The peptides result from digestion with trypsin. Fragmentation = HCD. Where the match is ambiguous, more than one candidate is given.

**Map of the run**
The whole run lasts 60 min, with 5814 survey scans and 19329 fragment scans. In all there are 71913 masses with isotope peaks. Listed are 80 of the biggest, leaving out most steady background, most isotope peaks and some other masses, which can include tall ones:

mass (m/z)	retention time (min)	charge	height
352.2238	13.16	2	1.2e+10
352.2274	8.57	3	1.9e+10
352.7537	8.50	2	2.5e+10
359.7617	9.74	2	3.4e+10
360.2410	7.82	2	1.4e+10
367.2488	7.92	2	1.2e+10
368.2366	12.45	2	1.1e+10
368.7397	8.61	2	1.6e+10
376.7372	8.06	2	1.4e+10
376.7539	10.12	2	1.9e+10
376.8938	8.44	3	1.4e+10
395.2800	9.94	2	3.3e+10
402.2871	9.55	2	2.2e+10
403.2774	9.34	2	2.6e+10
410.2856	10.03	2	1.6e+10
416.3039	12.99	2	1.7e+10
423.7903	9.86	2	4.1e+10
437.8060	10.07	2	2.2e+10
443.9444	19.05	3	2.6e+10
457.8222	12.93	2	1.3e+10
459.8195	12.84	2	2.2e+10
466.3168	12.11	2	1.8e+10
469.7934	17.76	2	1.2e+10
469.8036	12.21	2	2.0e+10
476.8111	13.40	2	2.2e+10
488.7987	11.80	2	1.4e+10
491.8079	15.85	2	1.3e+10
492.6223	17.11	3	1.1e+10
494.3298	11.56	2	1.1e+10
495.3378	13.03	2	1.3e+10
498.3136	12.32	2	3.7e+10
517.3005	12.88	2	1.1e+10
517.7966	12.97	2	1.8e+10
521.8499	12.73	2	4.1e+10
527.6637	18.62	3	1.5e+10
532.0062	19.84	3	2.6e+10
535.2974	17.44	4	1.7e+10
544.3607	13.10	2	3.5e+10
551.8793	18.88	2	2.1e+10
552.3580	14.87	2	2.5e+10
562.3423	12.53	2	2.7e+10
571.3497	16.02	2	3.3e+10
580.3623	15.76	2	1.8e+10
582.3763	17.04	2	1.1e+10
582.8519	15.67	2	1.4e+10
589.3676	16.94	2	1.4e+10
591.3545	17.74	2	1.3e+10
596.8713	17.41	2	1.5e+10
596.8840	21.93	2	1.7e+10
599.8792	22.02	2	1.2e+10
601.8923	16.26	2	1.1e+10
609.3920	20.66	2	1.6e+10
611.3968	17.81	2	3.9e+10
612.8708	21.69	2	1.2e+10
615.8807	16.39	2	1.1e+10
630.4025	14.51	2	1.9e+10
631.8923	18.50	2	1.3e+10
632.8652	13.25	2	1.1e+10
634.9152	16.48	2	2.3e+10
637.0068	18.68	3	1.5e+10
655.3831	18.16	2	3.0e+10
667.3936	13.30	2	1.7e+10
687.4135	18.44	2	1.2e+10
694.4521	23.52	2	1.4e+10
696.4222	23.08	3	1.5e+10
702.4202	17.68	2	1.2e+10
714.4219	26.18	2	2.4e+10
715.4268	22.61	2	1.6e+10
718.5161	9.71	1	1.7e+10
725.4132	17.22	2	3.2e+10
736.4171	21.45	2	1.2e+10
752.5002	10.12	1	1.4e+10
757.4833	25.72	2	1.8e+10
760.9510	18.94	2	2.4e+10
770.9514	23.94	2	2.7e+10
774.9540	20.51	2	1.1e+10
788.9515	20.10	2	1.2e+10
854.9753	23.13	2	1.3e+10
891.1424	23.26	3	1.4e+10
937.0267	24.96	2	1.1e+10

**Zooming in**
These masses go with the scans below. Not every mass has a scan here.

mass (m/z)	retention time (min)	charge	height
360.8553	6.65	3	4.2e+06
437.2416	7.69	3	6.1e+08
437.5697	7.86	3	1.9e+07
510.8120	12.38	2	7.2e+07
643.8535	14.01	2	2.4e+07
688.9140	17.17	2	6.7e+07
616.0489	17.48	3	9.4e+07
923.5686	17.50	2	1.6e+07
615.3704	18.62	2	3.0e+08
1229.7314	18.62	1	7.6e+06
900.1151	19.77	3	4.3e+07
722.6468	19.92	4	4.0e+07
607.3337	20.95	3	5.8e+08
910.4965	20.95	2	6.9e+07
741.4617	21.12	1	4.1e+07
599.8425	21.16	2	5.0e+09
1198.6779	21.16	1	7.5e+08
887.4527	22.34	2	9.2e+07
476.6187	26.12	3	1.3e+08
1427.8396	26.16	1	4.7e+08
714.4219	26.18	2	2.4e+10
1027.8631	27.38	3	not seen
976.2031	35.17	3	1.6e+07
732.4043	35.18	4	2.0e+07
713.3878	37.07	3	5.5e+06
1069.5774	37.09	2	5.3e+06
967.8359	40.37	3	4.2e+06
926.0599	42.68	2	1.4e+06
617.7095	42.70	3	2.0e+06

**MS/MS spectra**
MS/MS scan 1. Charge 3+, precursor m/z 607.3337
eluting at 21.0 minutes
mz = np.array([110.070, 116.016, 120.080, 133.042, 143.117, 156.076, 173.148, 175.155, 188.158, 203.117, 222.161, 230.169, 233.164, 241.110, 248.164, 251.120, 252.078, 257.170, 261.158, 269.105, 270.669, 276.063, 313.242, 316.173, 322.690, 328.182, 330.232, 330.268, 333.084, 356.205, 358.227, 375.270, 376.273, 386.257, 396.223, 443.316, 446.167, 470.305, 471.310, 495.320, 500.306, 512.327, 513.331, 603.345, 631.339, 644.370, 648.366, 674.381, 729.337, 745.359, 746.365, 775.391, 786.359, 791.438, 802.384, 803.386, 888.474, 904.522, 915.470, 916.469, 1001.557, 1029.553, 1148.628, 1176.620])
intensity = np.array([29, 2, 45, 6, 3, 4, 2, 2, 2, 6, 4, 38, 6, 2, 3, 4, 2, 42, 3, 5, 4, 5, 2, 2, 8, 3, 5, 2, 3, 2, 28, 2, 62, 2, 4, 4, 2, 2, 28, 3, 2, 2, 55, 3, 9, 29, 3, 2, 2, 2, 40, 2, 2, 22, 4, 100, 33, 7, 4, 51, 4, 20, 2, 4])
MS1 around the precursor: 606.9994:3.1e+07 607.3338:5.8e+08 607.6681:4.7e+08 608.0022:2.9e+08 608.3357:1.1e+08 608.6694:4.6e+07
Ranking:
#1 (+229.16)-QIC(+57.02)DGILFMHK(+229.16): confident, 99%
Matched peaks:
110.070,imm(H)
120.080,imm(F)
133.042,imm(C(cam))
230.169,tag ion
233.164,internal-LF-CO
241.110,internal-MH-CO
257.170,y2^2+
261.158,internal-LF
269.105,internal-MH
276.063,internal-C(+57.02)D
322.690,y3^2+
330.232,a1
333.084,internal-C(+57.02)DG
358.227,b1
376.273,y1
396.223,y4^2+
443.316,a2
446.167,internal-IC(+57.02)DG
471.310,b2
495.320,y2-H2O
513.331,y2
603.345,a3
631.339,b3
644.370,y3
729.337,b4-NH3
746.365,b4
775.391,a5
786.359,b5-NH3
791.438,y4
803.386,b5
888.474,a6
904.522,y5
916.469,b6
1001.557,a7
1029.553,b7
1148.628,a8
1176.620,b8

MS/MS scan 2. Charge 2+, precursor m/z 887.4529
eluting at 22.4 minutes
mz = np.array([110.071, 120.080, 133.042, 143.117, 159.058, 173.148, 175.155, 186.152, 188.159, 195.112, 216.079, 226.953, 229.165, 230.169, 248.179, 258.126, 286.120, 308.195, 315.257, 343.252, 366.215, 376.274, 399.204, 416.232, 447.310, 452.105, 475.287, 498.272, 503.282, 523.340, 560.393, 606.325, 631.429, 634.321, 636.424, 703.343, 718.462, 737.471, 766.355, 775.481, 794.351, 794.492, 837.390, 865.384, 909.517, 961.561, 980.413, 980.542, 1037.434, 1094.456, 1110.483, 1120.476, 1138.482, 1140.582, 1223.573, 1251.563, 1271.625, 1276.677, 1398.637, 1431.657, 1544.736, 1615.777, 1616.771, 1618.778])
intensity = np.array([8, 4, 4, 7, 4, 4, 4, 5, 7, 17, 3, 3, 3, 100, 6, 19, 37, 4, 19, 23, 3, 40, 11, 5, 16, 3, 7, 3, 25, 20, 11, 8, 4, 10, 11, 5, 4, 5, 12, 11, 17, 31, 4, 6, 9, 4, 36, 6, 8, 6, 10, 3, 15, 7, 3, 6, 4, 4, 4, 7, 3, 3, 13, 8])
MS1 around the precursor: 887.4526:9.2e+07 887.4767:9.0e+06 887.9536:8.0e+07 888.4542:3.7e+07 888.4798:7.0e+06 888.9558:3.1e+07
Ranking:
#1 (+229.16)-LC(+57.02)MC(+57.02)ADGTLFK(+229.16): confident, 99%
Matched peaks:
120.080,imm(F)
133.042,imm(C(cam))
230.169,tag ion
315.257,a1
343.252,b1
376.274,y1
452.105,internal-C(+57.02)MC(+57.02)
475.287,a2
503.282,b2
523.340,y2
606.325,a3
634.321,b3
636.424,y3
737.471,y4
766.355,a4
794.351,b4
794.492,y5
837.390,a5
865.384,b5
909.517,y6
980.413,b6
1037.434,b7
1110.483,a8
1120.476,b8-H2O
1138.482,b8
1140.582,y8
1223.573,a9
1251.563,b9
1271.625,y9
1398.637,b10
1431.657,y10

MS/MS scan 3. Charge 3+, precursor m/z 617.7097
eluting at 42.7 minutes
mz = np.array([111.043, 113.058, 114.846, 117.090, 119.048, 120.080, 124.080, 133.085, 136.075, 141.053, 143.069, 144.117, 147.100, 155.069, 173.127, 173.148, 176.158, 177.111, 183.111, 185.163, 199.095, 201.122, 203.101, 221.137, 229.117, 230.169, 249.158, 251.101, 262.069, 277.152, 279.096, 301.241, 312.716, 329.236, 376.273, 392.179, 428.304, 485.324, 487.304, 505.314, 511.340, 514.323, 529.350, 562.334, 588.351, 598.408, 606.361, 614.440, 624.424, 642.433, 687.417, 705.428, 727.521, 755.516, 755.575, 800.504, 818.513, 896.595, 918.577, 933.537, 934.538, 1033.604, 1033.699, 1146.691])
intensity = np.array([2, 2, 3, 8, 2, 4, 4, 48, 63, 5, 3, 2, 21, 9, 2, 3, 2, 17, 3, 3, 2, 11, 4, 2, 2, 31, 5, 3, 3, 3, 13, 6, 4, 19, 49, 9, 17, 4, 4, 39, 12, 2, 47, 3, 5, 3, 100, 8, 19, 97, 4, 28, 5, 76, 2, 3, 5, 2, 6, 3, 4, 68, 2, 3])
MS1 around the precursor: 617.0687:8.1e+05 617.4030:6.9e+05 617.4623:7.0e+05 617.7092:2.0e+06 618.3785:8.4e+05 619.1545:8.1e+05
Ranking:
#1 (+229.16)-VVTLLYDLVTEK(+229.16): confident, 99%
Matched peaks:
136.075,imm(Y)
173.127,internal-VT-CO
183.111,internal-VT-H2O
201.122,internal-VT
229.117,internal-DL
230.169,tag ion
249.158,internal-LY-CO
251.101,internal-YD-CO
277.152,internal-LY
279.096,internal-YD
301.241,a1
329.236,b1
376.273,y1
392.179,internal-LYD
428.304,b2
487.304,y2-H2O
505.314,y2
511.340,b3-H2O
529.350,b3
588.351,y3-H2O
606.361,y3
614.440,a4
624.424,b4-H2O
642.433,b4
687.417,y4-H2O
705.428,y4
727.521,a5
755.516,b5
800.504,y5-H2O
818.513,y5
918.577,b6
933.537,y6
934.538,y6 isotope
1033.604,b7
1146.691,b8

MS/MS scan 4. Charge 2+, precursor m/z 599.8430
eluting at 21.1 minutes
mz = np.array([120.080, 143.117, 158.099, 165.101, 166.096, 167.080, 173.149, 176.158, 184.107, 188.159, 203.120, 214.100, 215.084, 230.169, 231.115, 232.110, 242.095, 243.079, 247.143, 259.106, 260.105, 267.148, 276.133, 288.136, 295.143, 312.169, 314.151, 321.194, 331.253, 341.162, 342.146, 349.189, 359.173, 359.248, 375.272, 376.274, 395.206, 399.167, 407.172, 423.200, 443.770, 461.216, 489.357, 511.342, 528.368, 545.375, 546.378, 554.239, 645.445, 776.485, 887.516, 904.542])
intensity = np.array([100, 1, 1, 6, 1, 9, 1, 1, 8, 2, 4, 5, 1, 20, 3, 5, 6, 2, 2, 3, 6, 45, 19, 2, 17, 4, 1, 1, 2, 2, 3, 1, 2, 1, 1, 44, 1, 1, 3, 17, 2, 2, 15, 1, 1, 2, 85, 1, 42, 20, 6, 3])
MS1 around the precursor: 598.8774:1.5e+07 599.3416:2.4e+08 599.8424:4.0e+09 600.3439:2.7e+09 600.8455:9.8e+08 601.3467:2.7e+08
Ranking:
#1 FFQMVGLK(+229.16): confident, 99%
Matched peaks:
120.080,imm(F)
203.120,internal-MV-CO
230.169,tag ion
231.115,internal-MV
232.110,internal-QM-CO
260.105,internal-QM
267.148,a2
276.133,internal-FQ
288.136,internal-MVG
295.143,b2
359.173,internal-QMV
359.248,y1-NH3
376.274,y1
395.206,a3
407.172,internal-FQM
423.200,b3
489.357,y2
528.368,y3-H2O
546.378,y3
554.239,b4
645.445,y4
776.485,y5
887.516,y6-NH3
904.542,y6

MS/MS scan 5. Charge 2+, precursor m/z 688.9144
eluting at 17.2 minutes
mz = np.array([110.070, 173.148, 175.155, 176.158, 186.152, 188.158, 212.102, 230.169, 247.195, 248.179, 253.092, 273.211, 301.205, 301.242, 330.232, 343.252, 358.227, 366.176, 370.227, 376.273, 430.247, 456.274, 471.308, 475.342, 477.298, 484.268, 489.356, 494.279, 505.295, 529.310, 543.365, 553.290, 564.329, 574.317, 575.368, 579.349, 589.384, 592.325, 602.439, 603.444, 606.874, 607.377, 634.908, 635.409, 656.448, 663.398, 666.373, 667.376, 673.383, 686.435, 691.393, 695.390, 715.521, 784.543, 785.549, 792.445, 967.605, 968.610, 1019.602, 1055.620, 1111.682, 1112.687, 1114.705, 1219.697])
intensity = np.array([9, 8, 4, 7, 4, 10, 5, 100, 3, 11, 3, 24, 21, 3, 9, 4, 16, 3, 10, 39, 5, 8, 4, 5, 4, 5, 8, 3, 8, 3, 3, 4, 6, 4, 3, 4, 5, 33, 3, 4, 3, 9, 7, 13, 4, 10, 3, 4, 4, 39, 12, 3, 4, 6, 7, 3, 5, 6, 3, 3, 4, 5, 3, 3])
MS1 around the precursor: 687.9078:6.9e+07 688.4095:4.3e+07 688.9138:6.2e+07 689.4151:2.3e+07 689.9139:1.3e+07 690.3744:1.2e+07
Ranking:
#1 (+229.16)-QFSVPNVK(+229.16): confident, 99%
Matched peaks:
230.169,tag ion
330.232,a1
358.227,b1
376.273,y1
475.342,y2
477.298,a2
505.295,b2
564.329,a3
574.317,b3-H2O
589.384,y3
592.325,b3
663.398,a4
673.383,b4-H2O
686.435,y4
691.393,b4
1019.602,y7

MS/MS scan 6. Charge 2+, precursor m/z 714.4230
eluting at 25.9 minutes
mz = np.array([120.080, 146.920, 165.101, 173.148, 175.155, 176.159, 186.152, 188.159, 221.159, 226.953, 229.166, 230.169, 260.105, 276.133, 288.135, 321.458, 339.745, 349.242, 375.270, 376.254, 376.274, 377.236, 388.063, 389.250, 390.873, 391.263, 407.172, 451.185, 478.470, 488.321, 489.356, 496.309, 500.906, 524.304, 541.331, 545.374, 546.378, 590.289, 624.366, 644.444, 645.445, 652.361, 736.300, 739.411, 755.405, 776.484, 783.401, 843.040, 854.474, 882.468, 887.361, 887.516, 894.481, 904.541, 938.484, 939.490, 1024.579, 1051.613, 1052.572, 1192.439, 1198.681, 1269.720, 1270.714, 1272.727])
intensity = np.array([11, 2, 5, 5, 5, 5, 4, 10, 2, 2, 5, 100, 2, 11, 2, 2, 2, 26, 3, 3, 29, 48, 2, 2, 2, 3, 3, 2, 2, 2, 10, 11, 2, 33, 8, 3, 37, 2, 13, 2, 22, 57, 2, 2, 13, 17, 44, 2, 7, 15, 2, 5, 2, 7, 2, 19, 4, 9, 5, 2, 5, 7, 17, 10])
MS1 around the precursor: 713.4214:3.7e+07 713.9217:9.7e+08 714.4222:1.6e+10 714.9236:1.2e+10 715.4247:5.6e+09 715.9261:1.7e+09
Against scan 4, the neutral mass is about 229.16 Da heavier. Recurring here: scan 4's y1, y2, y3, y4, y5 and y6. Shifted by that mass: scan 4's b2 to 524.304, b3 to 652.361, b4 to 783.401.
Ranking:
#1 (+229.16)-FFQMVGLK(+229.16): confident, 99%
Matched peaks:
120.080,imm(F)
230.169,tag ion
260.105,internal-QM
276.133,internal-FQ
288.135,internal-MVG
349.242,a1
376.274,y1
377.236,b1
407.172,internal-FQM
489.356,y2
496.309,a2
524.304,b2
546.378,y3
624.366,a3
645.445,y4
652.361,b3
755.405,a4
776.484,y5
783.401,b4
854.474,a5
882.468,b5
887.516,y6-NH3
904.541,y6
939.490,b6
1024.579,a7
1051.613,y7
1052.572,b7

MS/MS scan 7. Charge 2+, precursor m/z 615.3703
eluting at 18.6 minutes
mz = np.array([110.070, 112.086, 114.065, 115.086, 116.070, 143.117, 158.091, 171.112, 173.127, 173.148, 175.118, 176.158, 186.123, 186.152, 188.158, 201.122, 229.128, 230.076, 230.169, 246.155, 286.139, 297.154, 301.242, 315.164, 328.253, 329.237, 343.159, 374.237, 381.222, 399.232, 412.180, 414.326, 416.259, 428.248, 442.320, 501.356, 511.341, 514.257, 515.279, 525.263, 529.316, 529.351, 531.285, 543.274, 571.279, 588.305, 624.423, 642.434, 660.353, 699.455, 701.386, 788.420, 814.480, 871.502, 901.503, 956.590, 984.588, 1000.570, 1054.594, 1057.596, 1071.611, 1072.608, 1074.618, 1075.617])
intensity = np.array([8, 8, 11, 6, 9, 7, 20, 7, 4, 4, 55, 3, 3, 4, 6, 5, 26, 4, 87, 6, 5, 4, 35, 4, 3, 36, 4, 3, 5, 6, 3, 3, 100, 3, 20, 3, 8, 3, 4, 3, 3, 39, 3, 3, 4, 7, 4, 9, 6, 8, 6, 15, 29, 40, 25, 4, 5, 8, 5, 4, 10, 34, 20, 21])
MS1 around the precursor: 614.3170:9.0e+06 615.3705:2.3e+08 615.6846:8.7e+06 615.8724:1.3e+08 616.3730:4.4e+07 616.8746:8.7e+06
Ranking:
#1 (+229.16)-VLSIGDGIAR: confident, 99%
Matched peaks:
112.086,imm(R-NH3)
143.117,internal-IG-CO
158.091,y1-NH3
171.112,internal-IG
173.127,internal-LS-CO
175.118,y1
201.122,internal-LS
229.128,y2-NH3
230.076,internal-GDG
230.169,tag ion
246.155,y2
286.139,internal-IGD
301.242,a1
329.237,b1
343.159,internal-IGDG
399.232,y4-NH3
414.326,a2
416.259,y4
442.320,b2
501.356,a3
511.341,b3-H2O
514.257,y5-NH3
529.351,b3
531.285,y5
571.279,y6-NH3
588.305,y6
624.423,b4-H2O
642.434,b4
699.455,b5
701.386,y7
788.420,y8
814.480,b6
871.502,b7
901.503,y9
956.590,a8
984.588,b8

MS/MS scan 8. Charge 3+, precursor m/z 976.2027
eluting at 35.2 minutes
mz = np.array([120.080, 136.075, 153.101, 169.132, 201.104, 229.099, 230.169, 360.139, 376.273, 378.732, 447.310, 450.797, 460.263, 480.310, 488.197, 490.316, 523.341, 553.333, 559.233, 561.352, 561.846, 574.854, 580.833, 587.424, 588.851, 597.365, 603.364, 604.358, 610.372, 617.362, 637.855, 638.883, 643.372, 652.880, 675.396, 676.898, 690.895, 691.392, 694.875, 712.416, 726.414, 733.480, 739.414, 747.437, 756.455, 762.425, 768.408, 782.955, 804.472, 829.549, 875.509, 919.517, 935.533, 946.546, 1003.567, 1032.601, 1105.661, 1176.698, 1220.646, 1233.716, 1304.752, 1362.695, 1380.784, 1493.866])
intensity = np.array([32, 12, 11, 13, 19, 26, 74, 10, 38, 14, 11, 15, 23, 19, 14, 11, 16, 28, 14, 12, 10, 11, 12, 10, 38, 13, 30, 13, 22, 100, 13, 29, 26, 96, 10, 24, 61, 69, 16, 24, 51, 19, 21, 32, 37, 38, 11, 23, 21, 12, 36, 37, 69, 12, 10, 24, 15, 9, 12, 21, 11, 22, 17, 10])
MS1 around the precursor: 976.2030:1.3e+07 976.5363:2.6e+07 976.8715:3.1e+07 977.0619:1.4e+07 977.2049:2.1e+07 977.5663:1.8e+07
Ranking:
#1 (+229.16)-IHYLYLQNNFITELPVESFK(+229.16): confident, 99%
Matched peaks:
120.080,imm(F)
136.075,imm(Y)
230.169,tag ion
376.273,y1
378.732,b4^2+
460.263,b5^2+
480.310,b2
523.341,y2
580.833,b7^2+
610.372,y3
637.855,b8^2+
643.372,b3
694.875,b9^2+
739.414,y4
756.455,b4
768.408,b10^2+
919.517,b5
935.533,y6
1032.601,b6

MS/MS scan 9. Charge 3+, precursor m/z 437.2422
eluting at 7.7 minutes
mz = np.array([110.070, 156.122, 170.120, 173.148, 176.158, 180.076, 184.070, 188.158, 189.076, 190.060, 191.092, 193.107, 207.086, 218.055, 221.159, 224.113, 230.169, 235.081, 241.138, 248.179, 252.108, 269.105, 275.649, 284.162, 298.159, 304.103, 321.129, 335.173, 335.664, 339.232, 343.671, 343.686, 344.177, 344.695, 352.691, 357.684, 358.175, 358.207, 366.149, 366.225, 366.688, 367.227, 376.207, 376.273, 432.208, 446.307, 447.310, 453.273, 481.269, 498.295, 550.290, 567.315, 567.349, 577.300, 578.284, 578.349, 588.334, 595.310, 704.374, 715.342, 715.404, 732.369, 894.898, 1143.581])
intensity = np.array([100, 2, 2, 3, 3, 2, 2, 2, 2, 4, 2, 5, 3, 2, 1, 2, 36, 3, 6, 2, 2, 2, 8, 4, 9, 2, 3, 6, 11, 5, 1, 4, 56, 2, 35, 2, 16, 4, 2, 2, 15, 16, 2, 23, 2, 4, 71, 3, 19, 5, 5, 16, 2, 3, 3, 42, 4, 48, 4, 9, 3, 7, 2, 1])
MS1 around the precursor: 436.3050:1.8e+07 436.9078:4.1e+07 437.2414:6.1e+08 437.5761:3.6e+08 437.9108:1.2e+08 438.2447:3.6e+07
Ranking:
#1 (+229.16)-HNNHMAK(+229.16): confident, 99%
Matched peaks:
110.070,imm(H)
224.113,internal-NH-CO
230.169,tag ion
241.138,b2^2+
252.108,internal-NH
269.105,internal-HM
298.159,b3^2+
339.232,a1
357.684,b4-H2O^2+
358.175,b4-NH3^2+
358.207,y4^2+
366.149,internal-NNH
366.688,b4^2+
367.227,b1
376.273,y1
432.208,b5^2+
447.310,y2
453.273,a2
481.269,b2
567.315,a3
577.300,b3-H2O
578.284,b3-NH3
578.349,y3
595.310,b3
704.374,a4
715.342,b4-NH3
715.404,y4
732.369,b4

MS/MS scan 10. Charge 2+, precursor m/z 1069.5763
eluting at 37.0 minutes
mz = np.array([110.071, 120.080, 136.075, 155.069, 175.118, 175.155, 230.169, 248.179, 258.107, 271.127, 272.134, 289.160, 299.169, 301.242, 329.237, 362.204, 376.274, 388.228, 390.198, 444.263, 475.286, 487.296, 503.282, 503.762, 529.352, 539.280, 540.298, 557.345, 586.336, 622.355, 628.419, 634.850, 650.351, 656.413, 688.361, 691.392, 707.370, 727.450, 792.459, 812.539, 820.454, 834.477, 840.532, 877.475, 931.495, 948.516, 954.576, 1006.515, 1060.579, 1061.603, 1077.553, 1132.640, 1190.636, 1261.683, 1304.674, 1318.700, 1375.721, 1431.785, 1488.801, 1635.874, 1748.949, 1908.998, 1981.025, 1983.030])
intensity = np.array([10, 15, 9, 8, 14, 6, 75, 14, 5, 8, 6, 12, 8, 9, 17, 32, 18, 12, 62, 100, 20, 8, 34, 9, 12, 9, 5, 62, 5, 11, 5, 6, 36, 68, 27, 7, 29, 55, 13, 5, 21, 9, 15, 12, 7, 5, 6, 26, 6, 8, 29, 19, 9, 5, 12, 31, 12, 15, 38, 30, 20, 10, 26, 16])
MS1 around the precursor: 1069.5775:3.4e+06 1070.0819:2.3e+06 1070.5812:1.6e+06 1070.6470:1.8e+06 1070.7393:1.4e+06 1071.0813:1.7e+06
Ranking:
#1 (+229.16)-C(+57.02)LFGLGEALNAIYVVGGR: confident, 99%
Matched peaks:
120.080,imm(F)
136.075,imm(Y)
175.118,y1
230.169,tag ion
258.107,internal-GEA
272.134,y3-NH3
289.160,y3
299.169,internal-ALN
362.204,a1
388.228,y4
390.198,b1
475.286,a2
487.296,y5
503.282,b2
622.355,a3
650.351,b3
707.370,b4
792.459,a5
820.454,b5
834.477,y8
877.475,b6
931.495,y9-NH3
948.516,y9
1006.515,b7
1060.579,prec-H2O^2+
1061.603,y10
1077.553,b8
1132.640,y11
1190.636,b9
1261.683,y12
1304.674,b10
1318.700,y13
1375.721,b11
1431.785,y14
1488.801,b12
1635.874,y16
1748.949,y17

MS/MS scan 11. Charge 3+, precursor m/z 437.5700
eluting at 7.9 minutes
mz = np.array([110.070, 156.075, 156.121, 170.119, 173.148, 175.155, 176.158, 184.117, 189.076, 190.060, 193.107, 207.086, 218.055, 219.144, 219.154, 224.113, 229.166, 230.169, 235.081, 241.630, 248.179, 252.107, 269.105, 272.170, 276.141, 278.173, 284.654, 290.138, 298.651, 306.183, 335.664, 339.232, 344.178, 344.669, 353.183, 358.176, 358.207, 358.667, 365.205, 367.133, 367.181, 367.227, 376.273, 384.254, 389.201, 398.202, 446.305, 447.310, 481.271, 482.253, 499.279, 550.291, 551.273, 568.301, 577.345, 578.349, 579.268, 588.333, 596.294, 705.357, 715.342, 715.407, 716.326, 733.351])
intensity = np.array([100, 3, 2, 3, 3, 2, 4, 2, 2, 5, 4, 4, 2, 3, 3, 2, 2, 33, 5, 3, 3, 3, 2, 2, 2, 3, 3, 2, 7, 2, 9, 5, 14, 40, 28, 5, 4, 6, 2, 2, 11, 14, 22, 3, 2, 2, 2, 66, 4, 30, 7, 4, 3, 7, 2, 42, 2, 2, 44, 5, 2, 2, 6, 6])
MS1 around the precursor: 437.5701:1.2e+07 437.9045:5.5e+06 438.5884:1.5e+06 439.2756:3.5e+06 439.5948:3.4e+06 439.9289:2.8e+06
Compared with scan 9, this peptide measures about 0.98 Da heavier. Recurring here: that scan's b1, y1, y2, y3, y4 and y4^2+. Moved by the same mass, divided by the ion's charge: that scan's b2 to 482.253, b2^2+ to 241.630, b3 to 596.294, b3^2+ to 298.651, b4 to 733.351.
Ranking:
#1 (+229.16)-HN(+0.98)NHMAK(+229.16): probable, 95%
Matched peaks:
110.070,imm(H)
184.117,b1^2+
224.113,internal-NH-CO
230.169,tag ion
241.630,b2^2+
252.107,internal-NH
269.105,internal-HM
290.138,b3-NH3^2+
298.651,b3^2+
339.232,a1
358.176,b4-H2O^2+
358.207,y4^2+
358.667,b4-NH3^2+
367.133,internal-N(+0.98)NH
367.181,b4^2+
367.227,b1
376.273,y1
447.310,y2
482.253,b2
568.301,a3
578.349,y3
579.268,b3-NH3
596.294,b3
705.357,a4
715.342,b4-H2O
715.407,y4
716.326,b4-NH3
733.351,b4

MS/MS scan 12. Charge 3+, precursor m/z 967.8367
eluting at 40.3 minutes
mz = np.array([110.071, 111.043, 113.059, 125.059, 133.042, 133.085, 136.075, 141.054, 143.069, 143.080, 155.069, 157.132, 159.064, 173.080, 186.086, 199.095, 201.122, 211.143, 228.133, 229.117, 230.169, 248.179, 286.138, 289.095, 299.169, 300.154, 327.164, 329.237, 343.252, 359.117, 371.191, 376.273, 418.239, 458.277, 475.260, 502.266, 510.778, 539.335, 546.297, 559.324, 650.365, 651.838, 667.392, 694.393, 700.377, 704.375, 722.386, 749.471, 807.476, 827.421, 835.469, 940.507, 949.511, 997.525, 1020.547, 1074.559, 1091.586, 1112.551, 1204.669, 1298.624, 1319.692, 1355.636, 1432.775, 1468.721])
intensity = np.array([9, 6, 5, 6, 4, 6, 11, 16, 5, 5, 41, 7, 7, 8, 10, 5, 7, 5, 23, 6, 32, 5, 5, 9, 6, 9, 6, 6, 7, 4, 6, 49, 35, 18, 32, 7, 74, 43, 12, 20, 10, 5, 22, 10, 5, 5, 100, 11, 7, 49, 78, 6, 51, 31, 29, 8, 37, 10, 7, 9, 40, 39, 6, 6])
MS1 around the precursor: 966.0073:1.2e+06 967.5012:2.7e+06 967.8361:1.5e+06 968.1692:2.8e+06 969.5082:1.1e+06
Ranking:
#1 (+229.16)-IDTYLNAALDLLGGEDGLC(+57.02)QYK(+229.16) via the M+1 peak: confident, 99%
Matched peaks:
133.042,imm(C(cam))
136.075,imm(Y)
143.080,internal-AA
186.086,internal-NA
201.122,internal-LD-CO
228.133,internal-LN
229.117,internal-LD
230.169,tag ion
286.138,internal-DGL
289.095,internal-C(+57.02)Q
299.169,internal-LNA
300.154,internal-ALD
343.252,b1
359.117,internal-GGED
371.191,internal-AALD
376.273,y1
458.277,b2
539.335,y2
559.324,b3
650.365,y3-NH3
667.392,y3
694.393,a4
704.375,b4-H2O
722.386,b4
807.476,a5
827.421,y4
835.469,b5
940.507,y5
949.511,b6
997.525,y6
1020.547,b7
1074.559,b8-NH3
1091.586,b8
1112.551,y7
1204.669,b9
1298.624,y9
1319.692,b10
1355.636,y10
1432.775,b11
1468.721,y11

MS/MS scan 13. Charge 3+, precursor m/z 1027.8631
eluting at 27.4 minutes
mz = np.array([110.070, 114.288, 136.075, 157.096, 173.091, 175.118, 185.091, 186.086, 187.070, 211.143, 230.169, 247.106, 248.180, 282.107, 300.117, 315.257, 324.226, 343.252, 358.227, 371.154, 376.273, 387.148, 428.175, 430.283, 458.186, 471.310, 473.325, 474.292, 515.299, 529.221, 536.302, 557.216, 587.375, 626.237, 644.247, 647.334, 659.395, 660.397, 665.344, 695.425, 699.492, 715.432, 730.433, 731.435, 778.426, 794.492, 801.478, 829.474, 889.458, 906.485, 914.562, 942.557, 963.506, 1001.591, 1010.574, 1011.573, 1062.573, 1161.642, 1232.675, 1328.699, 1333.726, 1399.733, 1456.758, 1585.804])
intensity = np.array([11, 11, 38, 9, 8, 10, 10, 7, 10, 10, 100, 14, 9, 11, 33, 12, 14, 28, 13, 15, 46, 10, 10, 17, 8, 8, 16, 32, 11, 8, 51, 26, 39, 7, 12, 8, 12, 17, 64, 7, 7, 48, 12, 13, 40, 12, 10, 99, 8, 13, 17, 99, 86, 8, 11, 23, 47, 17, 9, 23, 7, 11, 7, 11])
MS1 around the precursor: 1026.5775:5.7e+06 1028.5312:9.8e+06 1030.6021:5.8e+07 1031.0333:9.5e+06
Ranking:
#1 (+229.16)-LMLQNISPSDAGEYTAVVGQLEC(+57.02)K(+229.16): confident, 99%
Matched peaks:
136.075,imm(Y)
157.096,internal-VG
173.091,internal-TA
185.091,internal-SP
186.086,internal-GQ
187.070,internal-DA
230.169,tag ion
282.107,internal-PSD-H2O
300.117,internal-PSD
315.257,a1
343.252,b1
371.154,internal-PSDA
376.273,y1
387.148,internal-SPSD
428.175,internal-PSDAG
474.292,b2
536.302,y2
557.216,internal-PSDAGE
587.375,b3
647.334,y3-H2O
665.344,y3
715.432,b4
778.426,y4
801.478,a5
829.474,b5
889.458,y5-NH3
906.485,y5
914.562,a6
942.557,b6
963.506,y6
1011.573,b7-H2O
1062.573,y7
1161.642,y8
1232.675,y9
1328.699,b10
1333.726,y10
1399.733,b11
1456.758,b12
1585.804,b13

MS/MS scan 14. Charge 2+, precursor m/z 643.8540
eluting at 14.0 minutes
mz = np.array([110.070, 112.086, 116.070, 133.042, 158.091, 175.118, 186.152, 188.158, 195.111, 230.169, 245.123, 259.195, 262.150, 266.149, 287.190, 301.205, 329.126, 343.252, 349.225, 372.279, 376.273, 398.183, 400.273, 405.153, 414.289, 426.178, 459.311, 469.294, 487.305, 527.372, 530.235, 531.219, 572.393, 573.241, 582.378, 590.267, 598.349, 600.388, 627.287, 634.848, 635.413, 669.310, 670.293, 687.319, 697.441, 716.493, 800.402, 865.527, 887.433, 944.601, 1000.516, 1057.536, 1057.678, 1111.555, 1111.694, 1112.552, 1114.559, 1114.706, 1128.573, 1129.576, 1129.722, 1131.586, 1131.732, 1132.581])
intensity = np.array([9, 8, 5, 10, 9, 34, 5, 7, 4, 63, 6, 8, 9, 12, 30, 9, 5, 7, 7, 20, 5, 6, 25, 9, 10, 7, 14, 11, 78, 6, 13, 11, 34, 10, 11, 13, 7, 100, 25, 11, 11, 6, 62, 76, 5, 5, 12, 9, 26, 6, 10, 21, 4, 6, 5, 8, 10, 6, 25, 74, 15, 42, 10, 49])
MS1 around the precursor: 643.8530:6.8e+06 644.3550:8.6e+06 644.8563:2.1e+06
Ranking:
#1 (+229.16)-GLSLPPAC(+57.02)SR: confident, 99%
Matched peaks:
112.086,imm(R-NH3)
133.042,imm(C(cam))
158.091,y1-NH3
175.118,y1
195.111,internal-PP
230.169,tag ion
245.123,y2-NH3
259.195,a1
262.150,y2
266.149,internal-PPA
287.190,b1
329.126,internal-PAC(+57.02)
372.279,a2
400.273,b2
405.153,y3-NH3
426.178,internal-PPAC(+57.02)
459.311,a3
469.294,b3-H2O
487.305,b3
572.393,a4
573.241,y5-NH3
582.378,b4-H2O
590.267,y5
600.388,b4
634.848,prec-H2O^2+
669.310,y6-H2O
670.293,y6-NH3
687.319,y6
697.441,b5
800.402,y7
865.527,b7
887.433,y8
1000.516,y9

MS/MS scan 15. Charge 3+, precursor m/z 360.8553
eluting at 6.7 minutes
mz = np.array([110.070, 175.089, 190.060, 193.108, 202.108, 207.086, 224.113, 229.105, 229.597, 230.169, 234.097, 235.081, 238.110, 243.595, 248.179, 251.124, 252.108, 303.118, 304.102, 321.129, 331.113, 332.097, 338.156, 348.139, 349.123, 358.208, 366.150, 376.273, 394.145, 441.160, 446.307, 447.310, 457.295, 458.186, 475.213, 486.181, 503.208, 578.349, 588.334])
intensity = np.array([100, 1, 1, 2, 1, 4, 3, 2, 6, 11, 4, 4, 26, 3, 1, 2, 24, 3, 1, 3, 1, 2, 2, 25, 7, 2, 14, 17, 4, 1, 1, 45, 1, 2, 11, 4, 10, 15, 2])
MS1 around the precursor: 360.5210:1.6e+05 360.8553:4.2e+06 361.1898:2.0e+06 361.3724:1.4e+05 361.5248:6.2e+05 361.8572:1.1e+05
Compared with scan 9, this peptide measures about 229.16 Da lighter. Shared peaks include that scan's y1, y2, y3 and y4^2+. Shifted by that mass: scan 9's b2 to 252.108, b3 to 366.150, b4 to 503.208.
Ranking:
#1 HNNHMAK(+229.16): confident, 99%
Matched peaks:
110.070,imm(H)
224.113,a2
230.169,tag ion
234.097,b2-H2O
235.081,b2-NH3
243.595,b4-NH3^2+
252.108,b2
338.156,a3
348.139,b3-H2O
349.123,b3-NH3
358.208,y4^2+
366.150,b3
376.273,y1
447.310,y2
475.213,a4
486.181,b4-NH3
503.208,b4
578.349,y3

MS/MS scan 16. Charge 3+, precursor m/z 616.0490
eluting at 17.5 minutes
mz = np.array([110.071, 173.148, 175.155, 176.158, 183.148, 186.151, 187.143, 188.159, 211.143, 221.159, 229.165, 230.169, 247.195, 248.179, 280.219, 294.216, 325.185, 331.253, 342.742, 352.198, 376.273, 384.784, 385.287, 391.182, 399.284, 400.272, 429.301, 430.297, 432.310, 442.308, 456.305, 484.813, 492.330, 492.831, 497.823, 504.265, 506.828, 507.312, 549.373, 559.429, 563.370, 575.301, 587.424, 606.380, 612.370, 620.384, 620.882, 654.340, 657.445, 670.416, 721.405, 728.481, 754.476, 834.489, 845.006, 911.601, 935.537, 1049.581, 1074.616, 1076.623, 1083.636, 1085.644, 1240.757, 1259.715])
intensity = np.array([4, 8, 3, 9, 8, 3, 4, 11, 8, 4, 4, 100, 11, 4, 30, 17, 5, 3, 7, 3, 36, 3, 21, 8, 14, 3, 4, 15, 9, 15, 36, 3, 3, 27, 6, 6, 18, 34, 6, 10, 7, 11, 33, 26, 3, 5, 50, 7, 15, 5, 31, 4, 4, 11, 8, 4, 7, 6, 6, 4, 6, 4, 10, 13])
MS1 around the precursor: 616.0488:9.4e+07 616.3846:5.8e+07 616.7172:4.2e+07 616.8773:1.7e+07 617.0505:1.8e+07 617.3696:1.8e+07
Ranking:
#1 (+229.16)-K(+229.16)PLNTLDVMK(+229.16): confident, 99%
Matched peaks:
183.148,internal-PL-CO
211.143,internal-PL
230.169,tag ion
294.216,b1^2+
325.185,internal-PLN
342.742,b2^2+
352.198,y4-H2O^2+
376.273,y1
399.284,b3^2+
456.305,b4^2+
497.823,b5-H2O^2+
506.828,b5^2+
507.312,y2
559.429,a1
563.370,b6^2+
587.424,b1
606.380,y3
612.370,b7-NH3^2+
620.882,b7^2+
654.340,internal-PLNTLD
670.416,b8^2+
721.405,y4
834.489,y5
911.601,b4
935.537,y6
1049.581,y7
1240.757,b7
1259.715,y9

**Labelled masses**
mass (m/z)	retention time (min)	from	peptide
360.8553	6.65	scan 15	HNNHMAK(+229.16)
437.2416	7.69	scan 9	(+229.16)-HNNHMAK(+229.16)
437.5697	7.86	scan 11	(+229.16)-HN(+0.98)NHMAK(+229.16)
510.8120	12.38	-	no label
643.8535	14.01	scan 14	(+229.16)-GLSLPPAC(+57.02)SR
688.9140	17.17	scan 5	(+229.16)-QFSVPNVK(+229.16)
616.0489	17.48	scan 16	(+229.16)-K(+229.16)PLNTLDVMK(+229.16)
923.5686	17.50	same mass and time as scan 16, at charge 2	(+229.16)-K(+229.16)PLNTLDVMK(+229.16)
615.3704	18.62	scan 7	(+229.16)-VLSIGDGIAR
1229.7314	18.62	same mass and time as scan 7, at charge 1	(+229.16)-VLSIGDGIAR
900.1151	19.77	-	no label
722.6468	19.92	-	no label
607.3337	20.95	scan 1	(+229.16)-QIC(+57.02)DGILFMHK(+229.16)
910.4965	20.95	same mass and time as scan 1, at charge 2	(+229.16)-QIC(+57.02)DGILFMHK(+229.16)
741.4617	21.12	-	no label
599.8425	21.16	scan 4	FFQMVGLK(+229.16)
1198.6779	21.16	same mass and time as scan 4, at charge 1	FFQMVGLK(+229.16)
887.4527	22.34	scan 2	(+229.16)-LC(+57.02)MC(+57.02)ADGTLFK(+229.16)
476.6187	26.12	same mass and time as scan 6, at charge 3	(+229.16)-FFQMVGLK(+229.16)
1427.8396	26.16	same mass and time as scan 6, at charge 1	(+229.16)-FFQMVGLK(+229.16)
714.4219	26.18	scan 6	(+229.16)-FFQMVGLK(+229.16)
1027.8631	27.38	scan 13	(+229.16)-LMLQNISPSDAGEYTAVVGQLEC(+57.02)K(+229.16)
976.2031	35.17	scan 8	(+229.16)-IHYLYLQNNFITELPVESFK(+229.16)
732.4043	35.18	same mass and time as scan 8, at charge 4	(+229.16)-IHYLYLQNNFITELPVESFK(+229.16)
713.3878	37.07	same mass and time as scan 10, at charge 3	(+229.16)-C(+57.02)LFGLGEALNAIYVVGGR
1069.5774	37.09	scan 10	(+229.16)-C(+57.02)LFGLGEALNAIYVVGGR
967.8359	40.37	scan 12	(+229.16)-IDTYLNAALDLLGGEDGLC(+57.02)QYK(+229.16) via the M+1 peak
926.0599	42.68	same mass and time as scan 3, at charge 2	(+229.16)-VVTLLYDLVTEK(+229.16)
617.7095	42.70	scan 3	(+229.16)-VVTLLYDLVTEK(+229.16)